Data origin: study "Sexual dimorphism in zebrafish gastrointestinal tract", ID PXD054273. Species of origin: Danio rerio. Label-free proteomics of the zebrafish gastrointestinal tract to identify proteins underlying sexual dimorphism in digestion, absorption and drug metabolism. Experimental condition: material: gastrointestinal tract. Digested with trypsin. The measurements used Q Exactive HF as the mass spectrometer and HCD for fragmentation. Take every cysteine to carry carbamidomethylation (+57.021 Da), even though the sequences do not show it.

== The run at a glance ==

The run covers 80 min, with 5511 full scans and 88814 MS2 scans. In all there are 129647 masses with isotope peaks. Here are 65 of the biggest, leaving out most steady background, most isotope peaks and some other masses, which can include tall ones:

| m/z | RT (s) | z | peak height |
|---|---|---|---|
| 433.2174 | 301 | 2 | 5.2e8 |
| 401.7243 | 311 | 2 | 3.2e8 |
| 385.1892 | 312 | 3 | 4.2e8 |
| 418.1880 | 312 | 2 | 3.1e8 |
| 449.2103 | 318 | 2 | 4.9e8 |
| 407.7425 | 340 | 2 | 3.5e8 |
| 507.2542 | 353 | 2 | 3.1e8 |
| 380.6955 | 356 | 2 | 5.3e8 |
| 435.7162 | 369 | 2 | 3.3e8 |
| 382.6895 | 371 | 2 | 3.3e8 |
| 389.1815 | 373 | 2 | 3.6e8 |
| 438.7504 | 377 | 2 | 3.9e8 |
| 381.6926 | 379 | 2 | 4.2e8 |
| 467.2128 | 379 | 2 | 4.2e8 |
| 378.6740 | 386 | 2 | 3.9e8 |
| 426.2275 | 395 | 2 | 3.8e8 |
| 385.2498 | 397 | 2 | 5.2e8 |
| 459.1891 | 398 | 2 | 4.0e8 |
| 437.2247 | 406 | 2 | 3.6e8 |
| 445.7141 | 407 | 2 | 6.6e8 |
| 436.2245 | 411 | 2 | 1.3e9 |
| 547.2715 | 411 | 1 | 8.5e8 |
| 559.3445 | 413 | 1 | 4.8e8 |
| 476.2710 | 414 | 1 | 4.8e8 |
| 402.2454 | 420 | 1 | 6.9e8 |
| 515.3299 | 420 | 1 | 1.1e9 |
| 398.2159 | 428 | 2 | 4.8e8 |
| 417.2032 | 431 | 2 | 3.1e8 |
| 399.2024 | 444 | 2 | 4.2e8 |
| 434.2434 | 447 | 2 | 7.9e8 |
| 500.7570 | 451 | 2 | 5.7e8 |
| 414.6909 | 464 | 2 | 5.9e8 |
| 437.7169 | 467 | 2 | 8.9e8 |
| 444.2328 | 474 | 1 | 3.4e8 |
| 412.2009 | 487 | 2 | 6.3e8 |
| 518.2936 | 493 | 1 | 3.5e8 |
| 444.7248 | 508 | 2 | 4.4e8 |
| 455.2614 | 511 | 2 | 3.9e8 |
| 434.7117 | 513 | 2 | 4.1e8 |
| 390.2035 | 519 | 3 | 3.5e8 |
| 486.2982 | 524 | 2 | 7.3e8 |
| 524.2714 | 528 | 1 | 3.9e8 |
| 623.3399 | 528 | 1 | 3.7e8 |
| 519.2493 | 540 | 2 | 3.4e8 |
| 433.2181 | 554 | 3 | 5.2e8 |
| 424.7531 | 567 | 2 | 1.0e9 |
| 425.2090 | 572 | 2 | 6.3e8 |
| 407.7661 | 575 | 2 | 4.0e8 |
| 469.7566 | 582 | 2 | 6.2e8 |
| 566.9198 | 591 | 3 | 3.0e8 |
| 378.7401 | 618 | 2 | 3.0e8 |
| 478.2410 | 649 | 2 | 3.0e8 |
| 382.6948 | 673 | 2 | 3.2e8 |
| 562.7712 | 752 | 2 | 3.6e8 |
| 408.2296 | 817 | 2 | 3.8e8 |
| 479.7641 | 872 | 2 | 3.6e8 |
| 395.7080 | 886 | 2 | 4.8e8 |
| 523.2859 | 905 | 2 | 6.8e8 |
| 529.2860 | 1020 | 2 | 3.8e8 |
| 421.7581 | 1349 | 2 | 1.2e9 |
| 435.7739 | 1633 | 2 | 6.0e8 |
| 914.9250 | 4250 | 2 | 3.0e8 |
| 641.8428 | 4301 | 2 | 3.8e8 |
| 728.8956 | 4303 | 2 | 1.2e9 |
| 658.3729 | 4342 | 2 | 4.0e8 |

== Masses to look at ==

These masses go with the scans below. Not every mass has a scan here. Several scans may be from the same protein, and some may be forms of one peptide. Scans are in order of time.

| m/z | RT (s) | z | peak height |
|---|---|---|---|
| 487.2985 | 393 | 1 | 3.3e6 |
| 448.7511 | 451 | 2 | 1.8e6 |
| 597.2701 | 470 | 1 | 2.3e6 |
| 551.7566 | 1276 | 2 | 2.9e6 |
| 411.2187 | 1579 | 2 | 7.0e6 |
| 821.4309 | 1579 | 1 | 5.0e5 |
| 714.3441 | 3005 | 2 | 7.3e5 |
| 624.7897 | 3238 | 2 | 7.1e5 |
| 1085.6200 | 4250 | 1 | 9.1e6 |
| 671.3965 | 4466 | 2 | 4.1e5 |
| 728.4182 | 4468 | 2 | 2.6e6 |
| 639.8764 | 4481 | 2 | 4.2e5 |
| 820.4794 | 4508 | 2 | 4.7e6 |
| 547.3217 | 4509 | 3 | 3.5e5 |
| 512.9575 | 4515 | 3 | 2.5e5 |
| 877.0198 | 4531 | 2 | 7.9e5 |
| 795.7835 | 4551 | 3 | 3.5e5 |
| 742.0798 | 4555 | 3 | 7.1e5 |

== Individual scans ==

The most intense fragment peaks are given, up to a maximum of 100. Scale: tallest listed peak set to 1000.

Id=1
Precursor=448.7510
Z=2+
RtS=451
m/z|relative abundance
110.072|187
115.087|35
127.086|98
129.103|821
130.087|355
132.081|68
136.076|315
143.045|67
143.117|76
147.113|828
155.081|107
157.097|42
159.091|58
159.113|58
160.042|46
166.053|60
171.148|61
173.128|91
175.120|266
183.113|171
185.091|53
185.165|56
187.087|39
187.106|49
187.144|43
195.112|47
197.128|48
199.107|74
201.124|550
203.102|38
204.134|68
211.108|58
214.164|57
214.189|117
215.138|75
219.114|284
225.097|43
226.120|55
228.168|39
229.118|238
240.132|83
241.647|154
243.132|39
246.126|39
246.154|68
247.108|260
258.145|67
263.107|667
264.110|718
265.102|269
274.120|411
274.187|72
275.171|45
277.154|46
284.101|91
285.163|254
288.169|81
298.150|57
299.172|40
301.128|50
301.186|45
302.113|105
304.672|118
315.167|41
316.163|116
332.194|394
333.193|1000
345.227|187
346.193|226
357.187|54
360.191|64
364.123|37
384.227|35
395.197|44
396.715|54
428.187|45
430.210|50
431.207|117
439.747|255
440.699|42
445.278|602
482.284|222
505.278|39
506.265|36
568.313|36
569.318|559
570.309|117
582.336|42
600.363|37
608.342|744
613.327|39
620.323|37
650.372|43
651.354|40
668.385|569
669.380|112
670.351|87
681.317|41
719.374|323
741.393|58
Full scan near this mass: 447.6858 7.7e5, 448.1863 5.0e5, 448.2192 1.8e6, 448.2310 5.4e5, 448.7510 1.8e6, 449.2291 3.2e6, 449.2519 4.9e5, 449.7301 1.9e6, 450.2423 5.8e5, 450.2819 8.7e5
Suggested sequence: EVVSHAVR (99%)
From: 4-hydroxyphenylpyruvate dioxygenase (hpd, Q6TGZ5)
Labelled peaks: y1 +R = 175.120 | y2 +V = 274.187 | y3 +A = 345.227 | y4 +H = 482.284 | y4(2+) = 241.647 | y5 +S = 569.318 | y5(2+) = 285.163 | y6 +V = 668.385 | y7(2+) +V = 384.227 | b2 +EV = 229.118 | y6-18 = 650.372 | y6-17 = 651.354 | b2-18 = 211.108 | a2 = 201.124 | precursor-18(2+) = 439.747 | immonium H = 110.072

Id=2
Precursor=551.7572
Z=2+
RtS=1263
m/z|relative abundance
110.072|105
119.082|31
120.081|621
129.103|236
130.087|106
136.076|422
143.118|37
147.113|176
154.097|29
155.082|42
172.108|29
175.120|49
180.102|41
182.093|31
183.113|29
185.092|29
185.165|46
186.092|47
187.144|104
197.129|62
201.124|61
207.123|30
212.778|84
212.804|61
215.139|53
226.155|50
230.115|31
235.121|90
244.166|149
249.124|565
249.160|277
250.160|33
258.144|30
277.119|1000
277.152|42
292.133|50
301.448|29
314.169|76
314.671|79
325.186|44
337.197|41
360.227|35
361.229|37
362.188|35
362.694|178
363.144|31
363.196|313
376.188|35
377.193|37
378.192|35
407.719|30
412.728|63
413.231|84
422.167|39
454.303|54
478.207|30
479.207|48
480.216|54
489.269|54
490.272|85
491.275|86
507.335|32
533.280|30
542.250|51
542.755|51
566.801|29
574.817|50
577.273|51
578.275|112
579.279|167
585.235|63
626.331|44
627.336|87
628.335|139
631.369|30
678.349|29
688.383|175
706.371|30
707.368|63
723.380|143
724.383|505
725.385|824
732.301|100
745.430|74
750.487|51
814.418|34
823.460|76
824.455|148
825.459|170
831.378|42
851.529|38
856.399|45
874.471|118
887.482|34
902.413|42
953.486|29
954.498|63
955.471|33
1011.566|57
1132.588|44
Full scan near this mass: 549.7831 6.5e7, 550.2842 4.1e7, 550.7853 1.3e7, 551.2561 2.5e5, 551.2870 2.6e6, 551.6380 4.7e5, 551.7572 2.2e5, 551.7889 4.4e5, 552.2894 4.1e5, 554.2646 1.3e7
Suggested sequence: QAAVFYCDK selected as M+1 (85%)
From: 4-hydroxyphenylpyruvate dioxygenase (hpd, Q6TGZ5)
Labelled peaks: y1 +K = 147.113 | y3 +CD = 422.167 | y4 +Y = 585.235 | y5 +F = 732.301 | y6 +V = 831.378 | y7 +A = 902.413 | y1-18 = 129.103 | y1-17 = 130.087 | b2-18 = 182.093 | a2 = 172.108 | precursor-18(2+) = 542.250 | immonium F = 120.081 | immonium Y = 136.076 | precursor-18(2+) isotope = 542.755

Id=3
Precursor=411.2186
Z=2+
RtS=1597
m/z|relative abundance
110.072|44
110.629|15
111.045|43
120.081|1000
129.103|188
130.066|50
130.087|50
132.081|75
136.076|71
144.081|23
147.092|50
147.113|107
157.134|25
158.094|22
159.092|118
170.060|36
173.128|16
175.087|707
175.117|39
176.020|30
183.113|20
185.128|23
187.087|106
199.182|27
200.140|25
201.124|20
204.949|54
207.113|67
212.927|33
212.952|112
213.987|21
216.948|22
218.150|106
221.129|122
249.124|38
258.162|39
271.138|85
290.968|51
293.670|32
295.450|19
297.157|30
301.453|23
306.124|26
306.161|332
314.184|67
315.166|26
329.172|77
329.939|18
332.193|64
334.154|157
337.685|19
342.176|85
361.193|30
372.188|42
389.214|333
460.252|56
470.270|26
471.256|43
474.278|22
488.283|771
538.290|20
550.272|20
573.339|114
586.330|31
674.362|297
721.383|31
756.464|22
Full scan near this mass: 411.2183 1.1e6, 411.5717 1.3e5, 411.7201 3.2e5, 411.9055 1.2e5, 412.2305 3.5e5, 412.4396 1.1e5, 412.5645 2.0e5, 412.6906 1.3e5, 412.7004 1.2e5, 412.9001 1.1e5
Suggested sequence: FWVGNAK (99%)
From: 4-hydroxyphenylpyruvate dioxygenase (hpd, Q6TGZ5)
Labelled peaks: y1 +K = 147.113 | y2 +A = 218.150 | y3 +N = 332.193 | y4 +G = 389.214 | y5 +V = 488.283 | y6 +W = 674.362 | y6(2+) = 337.685 | b2 +FW = 334.154 | y1-18 = 129.103 | y1-17 = 130.087 | y2-18 = 200.140 | y2-17 = 201.124 | y3-18 = 314.184 | y3-17 = 315.166 | y4-17 = 372.188 | y5-17 = 471.256 | y6-17(2+) = 329.172 | a2 = 306.161 | internal VGN = 271.138 | internal VGNA = 342.176 | immonium F = 120.081 | immonium W = 159.092

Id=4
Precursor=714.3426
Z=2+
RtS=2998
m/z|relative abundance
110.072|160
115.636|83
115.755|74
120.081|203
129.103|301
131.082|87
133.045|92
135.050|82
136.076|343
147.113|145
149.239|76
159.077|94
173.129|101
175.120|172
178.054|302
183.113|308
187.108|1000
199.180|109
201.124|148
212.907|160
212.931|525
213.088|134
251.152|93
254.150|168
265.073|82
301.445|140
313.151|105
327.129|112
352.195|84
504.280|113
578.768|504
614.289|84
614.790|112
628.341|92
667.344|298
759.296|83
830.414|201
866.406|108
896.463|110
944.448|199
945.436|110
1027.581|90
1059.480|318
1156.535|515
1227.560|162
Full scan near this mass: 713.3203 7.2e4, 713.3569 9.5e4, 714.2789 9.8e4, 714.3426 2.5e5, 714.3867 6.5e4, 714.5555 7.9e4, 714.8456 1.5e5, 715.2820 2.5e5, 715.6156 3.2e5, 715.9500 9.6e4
Suggested sequence: LSAPDNYYESLR (99%)
From: 4-hydroxyphenylpyruvate dioxygenase (hpd, Q6TGZ5)
Labelled peaks: y1 +R = 175.120 | y4 +ESL = 504.280 | y5 +Y = 667.344 | y6 +Y = 830.414 | y7 +N = 944.448 | y8 +D = 1059.480 | y9 +P = 1156.535 | y9(2+) = 578.768 | y10 +A = 1227.560 | y10(2+) = 614.289 | b2 +LS = 201.124 | b2-18 = 183.113 | b3-18 = 254.150 | a2 = 173.129 | internal SA-28 = 131.082 | internal SA = 159.077 | internal PD = 213.088 | internal PDN = 327.129 | immonium Y = 136.076 | y10(2+) isotope = 614.790

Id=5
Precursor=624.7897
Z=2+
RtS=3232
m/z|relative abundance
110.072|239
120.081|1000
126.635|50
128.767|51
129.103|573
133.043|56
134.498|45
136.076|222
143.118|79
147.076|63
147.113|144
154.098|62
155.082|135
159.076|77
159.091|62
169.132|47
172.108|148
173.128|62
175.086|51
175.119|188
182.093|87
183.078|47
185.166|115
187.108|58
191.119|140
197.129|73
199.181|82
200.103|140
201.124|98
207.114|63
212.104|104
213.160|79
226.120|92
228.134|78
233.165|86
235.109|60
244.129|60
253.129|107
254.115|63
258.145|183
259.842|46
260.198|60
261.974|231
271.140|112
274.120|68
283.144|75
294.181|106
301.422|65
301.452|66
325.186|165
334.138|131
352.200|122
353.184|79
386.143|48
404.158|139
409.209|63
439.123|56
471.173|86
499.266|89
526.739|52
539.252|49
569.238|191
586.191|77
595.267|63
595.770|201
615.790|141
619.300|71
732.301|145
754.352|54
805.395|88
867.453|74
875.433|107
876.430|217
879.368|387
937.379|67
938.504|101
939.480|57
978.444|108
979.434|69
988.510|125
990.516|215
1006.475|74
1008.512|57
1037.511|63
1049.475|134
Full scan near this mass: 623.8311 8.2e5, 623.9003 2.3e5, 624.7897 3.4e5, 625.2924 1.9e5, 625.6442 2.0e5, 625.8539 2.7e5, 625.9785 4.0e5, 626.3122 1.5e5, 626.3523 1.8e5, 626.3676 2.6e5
Suggested sequence: QAAVFYCDKF (99%)
From: 4-hydroxyphenylpyruvate dioxygenase (hpd, Q6TGZ5)
Labelled peaks: y2 +KF = 294.181 | y3 +D = 409.209 | y4 +C = 569.238 | y5 +Y = 732.301 | y6 +F = 879.368 | y7 +V = 978.444 | y8 +A = 1049.475 | b2 +QA = 200.103 | b3 +A = 271.140 | b2-18 = 182.093 | b2-17 = 183.078 | b3-18 = 253.129 | b3-17 = 254.115 | b4-18 = 352.200 | b4-17 = 353.184 | b5-18 = 499.266 | b8-18 = 937.379 | a2 = 172.108 | precursor-18(2+) = 615.790 | internal CDK = 404.158 | internal FYC = 471.173 | immonium F = 120.081 | immonium C(cam) = 133.043 | immonium Y = 136.076

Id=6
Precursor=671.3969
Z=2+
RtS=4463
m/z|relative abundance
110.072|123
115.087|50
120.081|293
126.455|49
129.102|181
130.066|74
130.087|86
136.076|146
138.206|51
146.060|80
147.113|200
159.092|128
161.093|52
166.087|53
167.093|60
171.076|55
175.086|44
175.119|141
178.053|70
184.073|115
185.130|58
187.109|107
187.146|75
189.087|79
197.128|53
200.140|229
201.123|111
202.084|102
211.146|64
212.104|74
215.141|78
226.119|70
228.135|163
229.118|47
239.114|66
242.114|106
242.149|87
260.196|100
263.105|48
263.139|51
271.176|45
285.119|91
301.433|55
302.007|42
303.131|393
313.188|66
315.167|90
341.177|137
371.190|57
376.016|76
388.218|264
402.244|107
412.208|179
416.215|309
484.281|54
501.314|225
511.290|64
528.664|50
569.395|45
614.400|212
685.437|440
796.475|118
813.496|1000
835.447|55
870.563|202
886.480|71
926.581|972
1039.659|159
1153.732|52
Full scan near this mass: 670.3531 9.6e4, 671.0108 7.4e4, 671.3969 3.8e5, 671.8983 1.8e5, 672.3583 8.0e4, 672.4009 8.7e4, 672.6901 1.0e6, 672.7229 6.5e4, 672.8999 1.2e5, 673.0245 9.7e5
Suggested sequence: TSNIIQAIVNLR (99%)
From: 4-hydroxyphenylpyruvate dioxygenase (hpd, Q6TGZ5)
Labelled peaks: y1 +R = 175.119 | y3 +NL = 402.244 | y4 +V = 501.314 | y5 +I = 614.400 | y6 +A = 685.437 | y7 +Q = 813.496 | y8 +I = 926.581 | y9 +I = 1039.659 | b2 +TS = 189.087 | b3 +N = 303.131 | b4 +I = 416.215 | y2-17 = 271.176 | y7-17 = 796.475 | b2-18 = 171.076 | b3-18 = 285.119 | b5-18 = 511.290 | a2 = 161.093 | a4 = 388.218 | internal SN-18 = 184.073 | internal AI = 185.130 | internal NI-28 = 200.140 | internal SN = 202.084 | internal NI = 228.135 | internal IQ = 242.149 | internal IQA = 313.188 | internal SNI = 315.167

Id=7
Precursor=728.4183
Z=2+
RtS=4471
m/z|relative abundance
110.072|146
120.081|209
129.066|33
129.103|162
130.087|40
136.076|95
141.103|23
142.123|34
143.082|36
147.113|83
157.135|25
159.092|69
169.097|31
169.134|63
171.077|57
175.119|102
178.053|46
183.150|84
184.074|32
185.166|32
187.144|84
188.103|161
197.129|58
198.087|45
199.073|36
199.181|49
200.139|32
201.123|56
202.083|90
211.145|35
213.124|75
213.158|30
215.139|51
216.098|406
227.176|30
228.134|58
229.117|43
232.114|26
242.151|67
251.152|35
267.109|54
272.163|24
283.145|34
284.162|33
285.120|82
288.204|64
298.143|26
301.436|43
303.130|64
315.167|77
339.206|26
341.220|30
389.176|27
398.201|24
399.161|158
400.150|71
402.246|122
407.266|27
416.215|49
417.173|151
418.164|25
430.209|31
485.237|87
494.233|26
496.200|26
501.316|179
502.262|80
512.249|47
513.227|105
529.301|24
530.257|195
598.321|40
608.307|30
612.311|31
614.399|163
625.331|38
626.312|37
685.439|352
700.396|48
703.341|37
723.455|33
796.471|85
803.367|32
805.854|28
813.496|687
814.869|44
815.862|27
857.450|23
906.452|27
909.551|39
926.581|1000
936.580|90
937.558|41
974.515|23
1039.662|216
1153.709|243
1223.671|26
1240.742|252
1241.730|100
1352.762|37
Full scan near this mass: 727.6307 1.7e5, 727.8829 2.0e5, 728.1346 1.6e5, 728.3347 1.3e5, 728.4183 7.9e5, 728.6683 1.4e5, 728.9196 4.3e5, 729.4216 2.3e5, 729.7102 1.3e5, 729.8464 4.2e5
Relative to scan 6, this peptide measures about 114.04 Da heavier. Recurring here: that scan's y1, y3, y4, y5, y6, y7, y8 and y9. Moved by the same mass: that scan's b2 to 303.130 (b3 here), b3 to 417.173 (b4 here), b4 to 530.257 (b5 here).
Suggested sequence: NTSNIIQAIVNLR (99%)
From: 4-hydroxyphenylpyruvate dioxygenase (hpd, Q6TGZ5)
Labelled peaks: y1 +R = 175.119 | y2 +L = 288.204 | y3 +N = 402.246 | y4 +V = 501.316 | y5 +I = 614.399 | y6 +A = 685.439 | y7 +Q = 813.496 | y8 +I = 926.581 | y9 +I = 1039.662 | y10 +N = 1153.709 | y11 +S = 1240.742 | b2 +NT = 216.098 | b3 +S = 303.130 | b4 +N = 417.173 | b5 +I = 530.257 | y7-17 = 796.471 | y8-17 = 909.551 | b2-18 = 198.087 | b2-17 = 199.073 | b3-18 = 285.120 | b4-18 = 399.161 | b4-17 = 400.150 | b5-18 = 512.249 | b5-17 = 513.227 | b6-18 = 625.331 | b6-17 = 626.312 | a2 = 188.103 | a4 = 389.176 | a5 = 502.262 | internal SN-18 = 184.074 | internal IV-28 = 185.166 | internal II-28 = 199.181 | internal NI-28 = 200.139 | internal SN = 202.083 | internal IV = 213.158 | internal II = 227.176 | internal NI = 228.134 | internal IQ = 242.151 | internal SNI = 315.167 | internal NII = 341.220 | internal TSNI = 416.215

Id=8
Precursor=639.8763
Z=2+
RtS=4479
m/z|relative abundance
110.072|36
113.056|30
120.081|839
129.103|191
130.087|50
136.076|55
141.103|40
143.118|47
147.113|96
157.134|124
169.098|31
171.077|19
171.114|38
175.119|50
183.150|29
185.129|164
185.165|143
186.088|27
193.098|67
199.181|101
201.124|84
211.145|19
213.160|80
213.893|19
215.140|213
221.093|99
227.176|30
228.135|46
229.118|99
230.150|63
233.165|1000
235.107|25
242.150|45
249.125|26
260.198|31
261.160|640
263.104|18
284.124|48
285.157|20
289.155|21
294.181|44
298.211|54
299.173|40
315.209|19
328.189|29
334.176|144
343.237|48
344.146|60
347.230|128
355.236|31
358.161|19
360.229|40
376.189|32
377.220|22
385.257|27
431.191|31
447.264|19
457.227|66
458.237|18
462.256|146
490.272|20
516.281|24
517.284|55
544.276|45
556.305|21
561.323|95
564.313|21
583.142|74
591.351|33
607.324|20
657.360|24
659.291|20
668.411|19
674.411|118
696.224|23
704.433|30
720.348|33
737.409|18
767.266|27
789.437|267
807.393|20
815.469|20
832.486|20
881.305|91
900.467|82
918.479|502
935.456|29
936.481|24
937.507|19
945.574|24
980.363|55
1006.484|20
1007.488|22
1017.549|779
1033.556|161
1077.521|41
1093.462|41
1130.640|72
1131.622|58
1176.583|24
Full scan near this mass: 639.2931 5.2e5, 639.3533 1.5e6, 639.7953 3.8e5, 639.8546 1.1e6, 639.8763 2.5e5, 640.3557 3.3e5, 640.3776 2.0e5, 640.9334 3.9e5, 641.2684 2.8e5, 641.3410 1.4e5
Suggested sequence: GYLLQIFTKPV (75%)
From: 4-hydroxyphenylpyruvate dioxygenase (hpd, Q6TGZ5), if the peptide is right
Labelled peaks: y2 +PV = 215.140 | y3 +K = 343.237 | y5 +FT = 591.351 | y6 +I = 704.433 | y7 +Q = 832.486 | y8 +L = 945.574 | b2 +GY = 221.093 | b3 +L = 334.176 | b4 +L = 447.264 | y7-17 = 815.469 | a2 = 193.098 | immonium F = 120.081 | immonium Y = 136.076

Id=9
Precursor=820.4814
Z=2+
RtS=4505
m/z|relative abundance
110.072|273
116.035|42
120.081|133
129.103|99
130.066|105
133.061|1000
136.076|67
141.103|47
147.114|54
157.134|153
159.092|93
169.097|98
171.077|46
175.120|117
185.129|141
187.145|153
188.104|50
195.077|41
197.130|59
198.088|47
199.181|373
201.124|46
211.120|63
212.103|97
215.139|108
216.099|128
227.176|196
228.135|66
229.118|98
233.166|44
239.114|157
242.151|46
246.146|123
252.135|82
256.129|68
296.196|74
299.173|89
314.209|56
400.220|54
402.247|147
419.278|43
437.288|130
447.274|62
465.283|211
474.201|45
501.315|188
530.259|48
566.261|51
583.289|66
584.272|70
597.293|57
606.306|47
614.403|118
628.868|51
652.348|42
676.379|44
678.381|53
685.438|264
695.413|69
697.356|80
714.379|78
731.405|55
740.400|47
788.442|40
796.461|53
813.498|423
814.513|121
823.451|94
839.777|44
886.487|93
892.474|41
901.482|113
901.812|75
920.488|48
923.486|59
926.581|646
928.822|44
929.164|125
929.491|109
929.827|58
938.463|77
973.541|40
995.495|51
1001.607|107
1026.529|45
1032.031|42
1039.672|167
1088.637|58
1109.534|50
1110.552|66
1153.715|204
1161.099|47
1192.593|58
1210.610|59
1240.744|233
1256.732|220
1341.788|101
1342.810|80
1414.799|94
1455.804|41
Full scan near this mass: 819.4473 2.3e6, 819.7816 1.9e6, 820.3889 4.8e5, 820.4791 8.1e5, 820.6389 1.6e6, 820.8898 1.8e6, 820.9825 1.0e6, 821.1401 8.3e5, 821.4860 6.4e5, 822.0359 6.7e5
Compared with scan 7, the neutral mass is about 184.13 Da heavier. The peaks in common include that scan's y4, y5, y6, y7, y8, y9, y10 and y11. Moved by the same mass: scan 7's b2 to 400.220 (b4 here), b5 to 714.379 (b7 here).
Suggested sequence: ALNTSNIIQAIVNLR (99%)
From: 4-hydroxyphenylpyruvate dioxygenase (hpd, Q6TGZ5)
Labelled peaks: y1 +R = 175.120 | y3 +NL = 402.247 | y4 +V = 501.315 | y5 +I = 614.403 | y6 +A = 685.438 | y7 +Q = 813.498 | y8 +I = 926.581 | y9 +I = 1039.672 | y10 +N = 1153.715 | y11 +S = 1240.744 | y12 +T = 1341.788 | b2 +AL = 185.129 | b3 +N = 299.173 | b4 +T = 400.220 | b7 +SNI = 714.379 | b6-18 = 583.289 | b6-17 = 584.272 | b7-17 = 697.356 | a2 = 157.134

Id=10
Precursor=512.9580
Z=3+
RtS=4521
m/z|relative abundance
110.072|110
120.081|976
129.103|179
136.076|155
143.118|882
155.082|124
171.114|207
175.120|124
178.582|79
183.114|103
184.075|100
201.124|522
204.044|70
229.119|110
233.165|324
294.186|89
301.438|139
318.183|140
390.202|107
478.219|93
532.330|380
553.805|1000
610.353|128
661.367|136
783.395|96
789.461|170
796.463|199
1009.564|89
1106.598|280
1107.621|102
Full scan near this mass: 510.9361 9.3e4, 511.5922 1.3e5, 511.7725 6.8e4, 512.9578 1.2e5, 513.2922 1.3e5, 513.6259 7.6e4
Suggested sequence: GLFLPGYKEPLFR (99%)
From: 4-hydroxyphenylpyruvate dioxygenase (hpd, Q6TGZ5)
Labelled peaks: y1 +R = 175.120 | y4 +PLF = 532.330 | y5 +E = 661.367 | y6 +K = 789.461 | y8 +GY = 1009.564 | y9 +P = 1106.598 | y9(2+) = 553.805 | y10(2+) +L = 610.353 | b2 +GL = 171.114 | b3 +F = 318.183 | a2 = 143.118 | internal PG = 155.082 | immonium F = 120.081 | immonium Y = 136.076

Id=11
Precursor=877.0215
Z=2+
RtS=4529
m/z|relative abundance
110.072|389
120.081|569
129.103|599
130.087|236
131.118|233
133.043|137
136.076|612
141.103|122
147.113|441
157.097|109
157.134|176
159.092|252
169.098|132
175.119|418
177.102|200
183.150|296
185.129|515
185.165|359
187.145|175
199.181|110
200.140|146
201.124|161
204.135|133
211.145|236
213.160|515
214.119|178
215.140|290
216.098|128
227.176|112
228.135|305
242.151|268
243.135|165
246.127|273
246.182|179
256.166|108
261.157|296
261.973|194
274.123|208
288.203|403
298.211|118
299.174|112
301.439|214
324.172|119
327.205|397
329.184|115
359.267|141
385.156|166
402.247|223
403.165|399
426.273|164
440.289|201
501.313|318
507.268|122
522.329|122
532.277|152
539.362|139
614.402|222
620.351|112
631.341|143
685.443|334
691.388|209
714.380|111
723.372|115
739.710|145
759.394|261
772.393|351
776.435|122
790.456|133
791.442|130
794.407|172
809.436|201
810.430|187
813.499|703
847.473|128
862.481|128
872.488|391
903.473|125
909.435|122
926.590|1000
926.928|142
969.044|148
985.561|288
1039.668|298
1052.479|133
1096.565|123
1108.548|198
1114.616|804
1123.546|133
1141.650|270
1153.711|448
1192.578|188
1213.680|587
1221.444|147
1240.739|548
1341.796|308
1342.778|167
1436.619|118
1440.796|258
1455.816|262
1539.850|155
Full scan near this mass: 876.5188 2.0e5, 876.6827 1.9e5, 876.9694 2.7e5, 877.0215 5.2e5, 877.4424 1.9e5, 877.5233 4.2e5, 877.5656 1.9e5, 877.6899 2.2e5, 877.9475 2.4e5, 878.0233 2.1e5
Relative to scan 9, the neutral mass is about 113.08 Da heavier. Recurring here: scan 9's y5, y6, y7, y8, y9, y10, y11 and y12. Shifted by that mass: that scan's b2 to 298.211 (b3 here).
Suggested sequence: IALNTSNIIQAIVNLR (99%)
From: 4-hydroxyphenylpyruvate dioxygenase (hpd, Q6TGZ5)
Labelled peaks: y1 +R = 175.119 | y2 +L = 288.203 | y3 +N = 402.247 | y4 +V = 501.313 | y5 +I = 614.402 | y6 +A = 685.443 | y7 +Q = 813.499 | y8 +I = 926.590 | y9 +I = 1039.668 | y10 +N = 1153.711 | y11 +S = 1240.739 | y12 +T = 1341.796 | y13 +N = 1455.816 | b2 +IA = 185.129 | b3 +L = 298.211 | b7 = 714.380 | b8-17 = 810.430 | a2 = 157.134 | internal ALN = 299.174 | internal IVN = 327.205 | internal LNT = 329.184 | internal IIQA = 426.273 | internal IVNL = 440.289

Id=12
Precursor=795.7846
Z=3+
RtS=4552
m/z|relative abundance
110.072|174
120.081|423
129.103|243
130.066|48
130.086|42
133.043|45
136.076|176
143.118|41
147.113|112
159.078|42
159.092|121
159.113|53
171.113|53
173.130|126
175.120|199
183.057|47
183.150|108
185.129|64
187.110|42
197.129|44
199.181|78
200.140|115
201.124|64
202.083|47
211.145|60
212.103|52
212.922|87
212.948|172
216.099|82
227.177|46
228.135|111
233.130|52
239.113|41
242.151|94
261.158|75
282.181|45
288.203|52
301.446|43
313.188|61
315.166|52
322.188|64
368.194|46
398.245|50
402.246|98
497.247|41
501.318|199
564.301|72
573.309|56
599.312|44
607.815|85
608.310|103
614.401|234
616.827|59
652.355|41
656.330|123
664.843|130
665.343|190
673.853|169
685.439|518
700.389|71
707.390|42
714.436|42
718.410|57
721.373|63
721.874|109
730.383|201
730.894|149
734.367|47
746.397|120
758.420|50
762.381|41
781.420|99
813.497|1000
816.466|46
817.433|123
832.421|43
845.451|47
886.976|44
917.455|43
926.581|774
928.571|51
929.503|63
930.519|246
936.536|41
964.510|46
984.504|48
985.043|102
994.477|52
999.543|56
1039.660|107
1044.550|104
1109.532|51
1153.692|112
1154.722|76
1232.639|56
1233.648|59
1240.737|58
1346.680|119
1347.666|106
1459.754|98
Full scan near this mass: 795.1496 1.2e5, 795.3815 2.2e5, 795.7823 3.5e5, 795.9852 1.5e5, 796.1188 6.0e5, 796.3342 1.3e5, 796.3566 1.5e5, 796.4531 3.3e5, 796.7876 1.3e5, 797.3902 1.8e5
Relative to scan 11, this peptide measures about 632.30 Da heavier. Shared peaks include scan 11's y4, y5, y6, y7, y8, y9, y10 and y11. Moved by the same mass: scan 11's b2 to 817.433 (b9 here), b3 to 930.519 (b10 here), b7 to 1346.680 (b14 here).
Suggested sequence: GGPGVQHIALNTSNIIQAIVNLR (99%)
From: 4-hydroxyphenylpyruvate dioxygenase (hpd, Q6TGZ5)
Labelled peaks: y1 +R = 175.120 | y2 +L = 288.203 | y3 +N = 402.246 | y4 +V = 501.318 | y5 +I = 614.401 | y6 +A = 685.439 | y7 +Q = 813.497 | y8 +I = 926.581 | y9 +I = 1039.660 | y10 +N = 1153.692 | y11 +S = 1240.737 | b3 +GGP = 212.103 | b5 +GV = 368.194 | b8 +QHI = 746.397 | b9 +A = 817.433 | b10 +L = 930.519 | b11 +N = 1044.550 | b12(2+) +T = 573.309 | b13 +S = 1232.639 | b13(2+) = 616.827 | b14 +N = 1346.680 | b14(2+) = 673.853 | b15 +I = 1459.754 | b15(2+) = 730.383 | y17-18(2+) = 936.536 | b12-18(2+) = 564.301 | b13-18(2+) = 607.815 | b13-17(2+) = 608.310 | b14-18(2+) = 664.843 | b14-17(2+) = 665.343 | b15-18(2+) = 721.373 | b15-17(2+) = 721.874 | internal IA = 185.129 | internal II-28 = 199.181 | internal VQ-28 = 200.140 | internal SN = 202.083 | internal NT = 216.099 | internal II = 227.177 | internal VQ = 228.135 | internal IQ = 242.151 | internal IQA = 313.188 | internal SNI = 315.166 | internal HIA = 322.188 | immonium H = 110.072 | b13 isotope = 1233.648

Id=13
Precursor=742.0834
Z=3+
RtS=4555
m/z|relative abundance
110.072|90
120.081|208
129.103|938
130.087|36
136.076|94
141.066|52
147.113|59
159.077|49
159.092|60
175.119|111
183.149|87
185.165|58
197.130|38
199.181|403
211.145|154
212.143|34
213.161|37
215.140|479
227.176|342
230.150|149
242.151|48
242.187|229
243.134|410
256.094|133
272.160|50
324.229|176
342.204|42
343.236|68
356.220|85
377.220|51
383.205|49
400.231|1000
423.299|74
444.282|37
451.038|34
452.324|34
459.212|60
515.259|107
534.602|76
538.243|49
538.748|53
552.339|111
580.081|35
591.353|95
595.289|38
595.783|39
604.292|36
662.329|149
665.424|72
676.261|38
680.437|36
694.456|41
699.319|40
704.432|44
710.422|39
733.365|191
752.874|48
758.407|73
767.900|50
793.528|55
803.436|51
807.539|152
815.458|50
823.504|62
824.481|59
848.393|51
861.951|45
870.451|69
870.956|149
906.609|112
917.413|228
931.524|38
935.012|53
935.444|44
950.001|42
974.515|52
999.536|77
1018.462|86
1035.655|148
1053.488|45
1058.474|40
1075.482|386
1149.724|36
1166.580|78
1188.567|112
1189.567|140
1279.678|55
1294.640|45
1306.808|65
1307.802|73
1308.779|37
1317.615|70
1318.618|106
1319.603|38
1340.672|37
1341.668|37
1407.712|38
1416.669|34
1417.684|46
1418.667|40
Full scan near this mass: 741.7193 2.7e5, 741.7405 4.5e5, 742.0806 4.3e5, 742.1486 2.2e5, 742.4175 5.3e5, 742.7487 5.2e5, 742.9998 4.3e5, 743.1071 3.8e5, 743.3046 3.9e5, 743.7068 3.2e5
Suggested sequence: ILVDFDDKGYLLQIFTKPV (99%)
From: 4-hydroxyphenylpyruvate dioxygenase (hpd, Q6TGZ5)
Labelled peaks: y2 +PV = 215.140 | y3 +K = 343.236 | y4 +T = 444.282 | y5 +F = 591.353 | y6 +I = 704.432 | y16(2+) = 950.001 | y17(2+) +V = 999.536 | b2 +IL = 227.176 | b10 = 1166.580 | b11 +L = 1279.678 | y2-18 = 197.130 | y7-17 = 815.458 | a2 = 199.181 | immonium F = 120.081 | immonium Y = 136.076

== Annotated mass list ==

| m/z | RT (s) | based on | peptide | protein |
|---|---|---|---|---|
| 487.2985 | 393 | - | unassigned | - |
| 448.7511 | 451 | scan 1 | EVVSHAVR | hpd |
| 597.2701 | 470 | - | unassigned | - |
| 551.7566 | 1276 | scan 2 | QAAVFYCDK selected as M+1 | hpd |
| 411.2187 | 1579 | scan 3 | FWVGNAK | hpd |
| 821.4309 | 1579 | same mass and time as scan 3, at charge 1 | FWVGNAK | hpd |
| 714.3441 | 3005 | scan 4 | LSAPDNYYESLR | hpd |
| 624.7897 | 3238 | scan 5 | QAAVFYCDKF | hpd |
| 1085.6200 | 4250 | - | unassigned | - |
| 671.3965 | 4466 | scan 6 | TSNIIQAIVNLR | hpd |
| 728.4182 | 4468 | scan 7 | NTSNIIQAIVNLR | hpd |
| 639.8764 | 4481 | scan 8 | GYLLQIFTKPV (uncertain) | hpd, if the peptide is right |
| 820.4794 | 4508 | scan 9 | ALNTSNIIQAIVNLR | hpd |
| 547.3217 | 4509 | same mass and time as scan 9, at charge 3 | ALNTSNIIQAIVNLR | hpd |
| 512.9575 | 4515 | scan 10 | GLFLPGYKEPLFR | hpd |
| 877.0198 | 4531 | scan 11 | IALNTSNIIQAIVNLR | hpd |
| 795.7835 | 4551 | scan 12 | GGPGVQHIALNTSNIIQAIVNLR | hpd |
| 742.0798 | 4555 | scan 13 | ILVDFDDKGYLLQIFTKPV | hpd |

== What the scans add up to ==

- Scans 1, 2, 3, 4, 5, 6, 7, 9, 10, 11, 12 and 13: 12 peptides of 4-hydroxyphenylpyruvate dioxygenase (hpd, Q6TGZ5). These scans cover residues 24-40, 56-63, 155-167, 261-283, 290-301 and 323-341 of its 397 residues. Scan 8 may belong here too.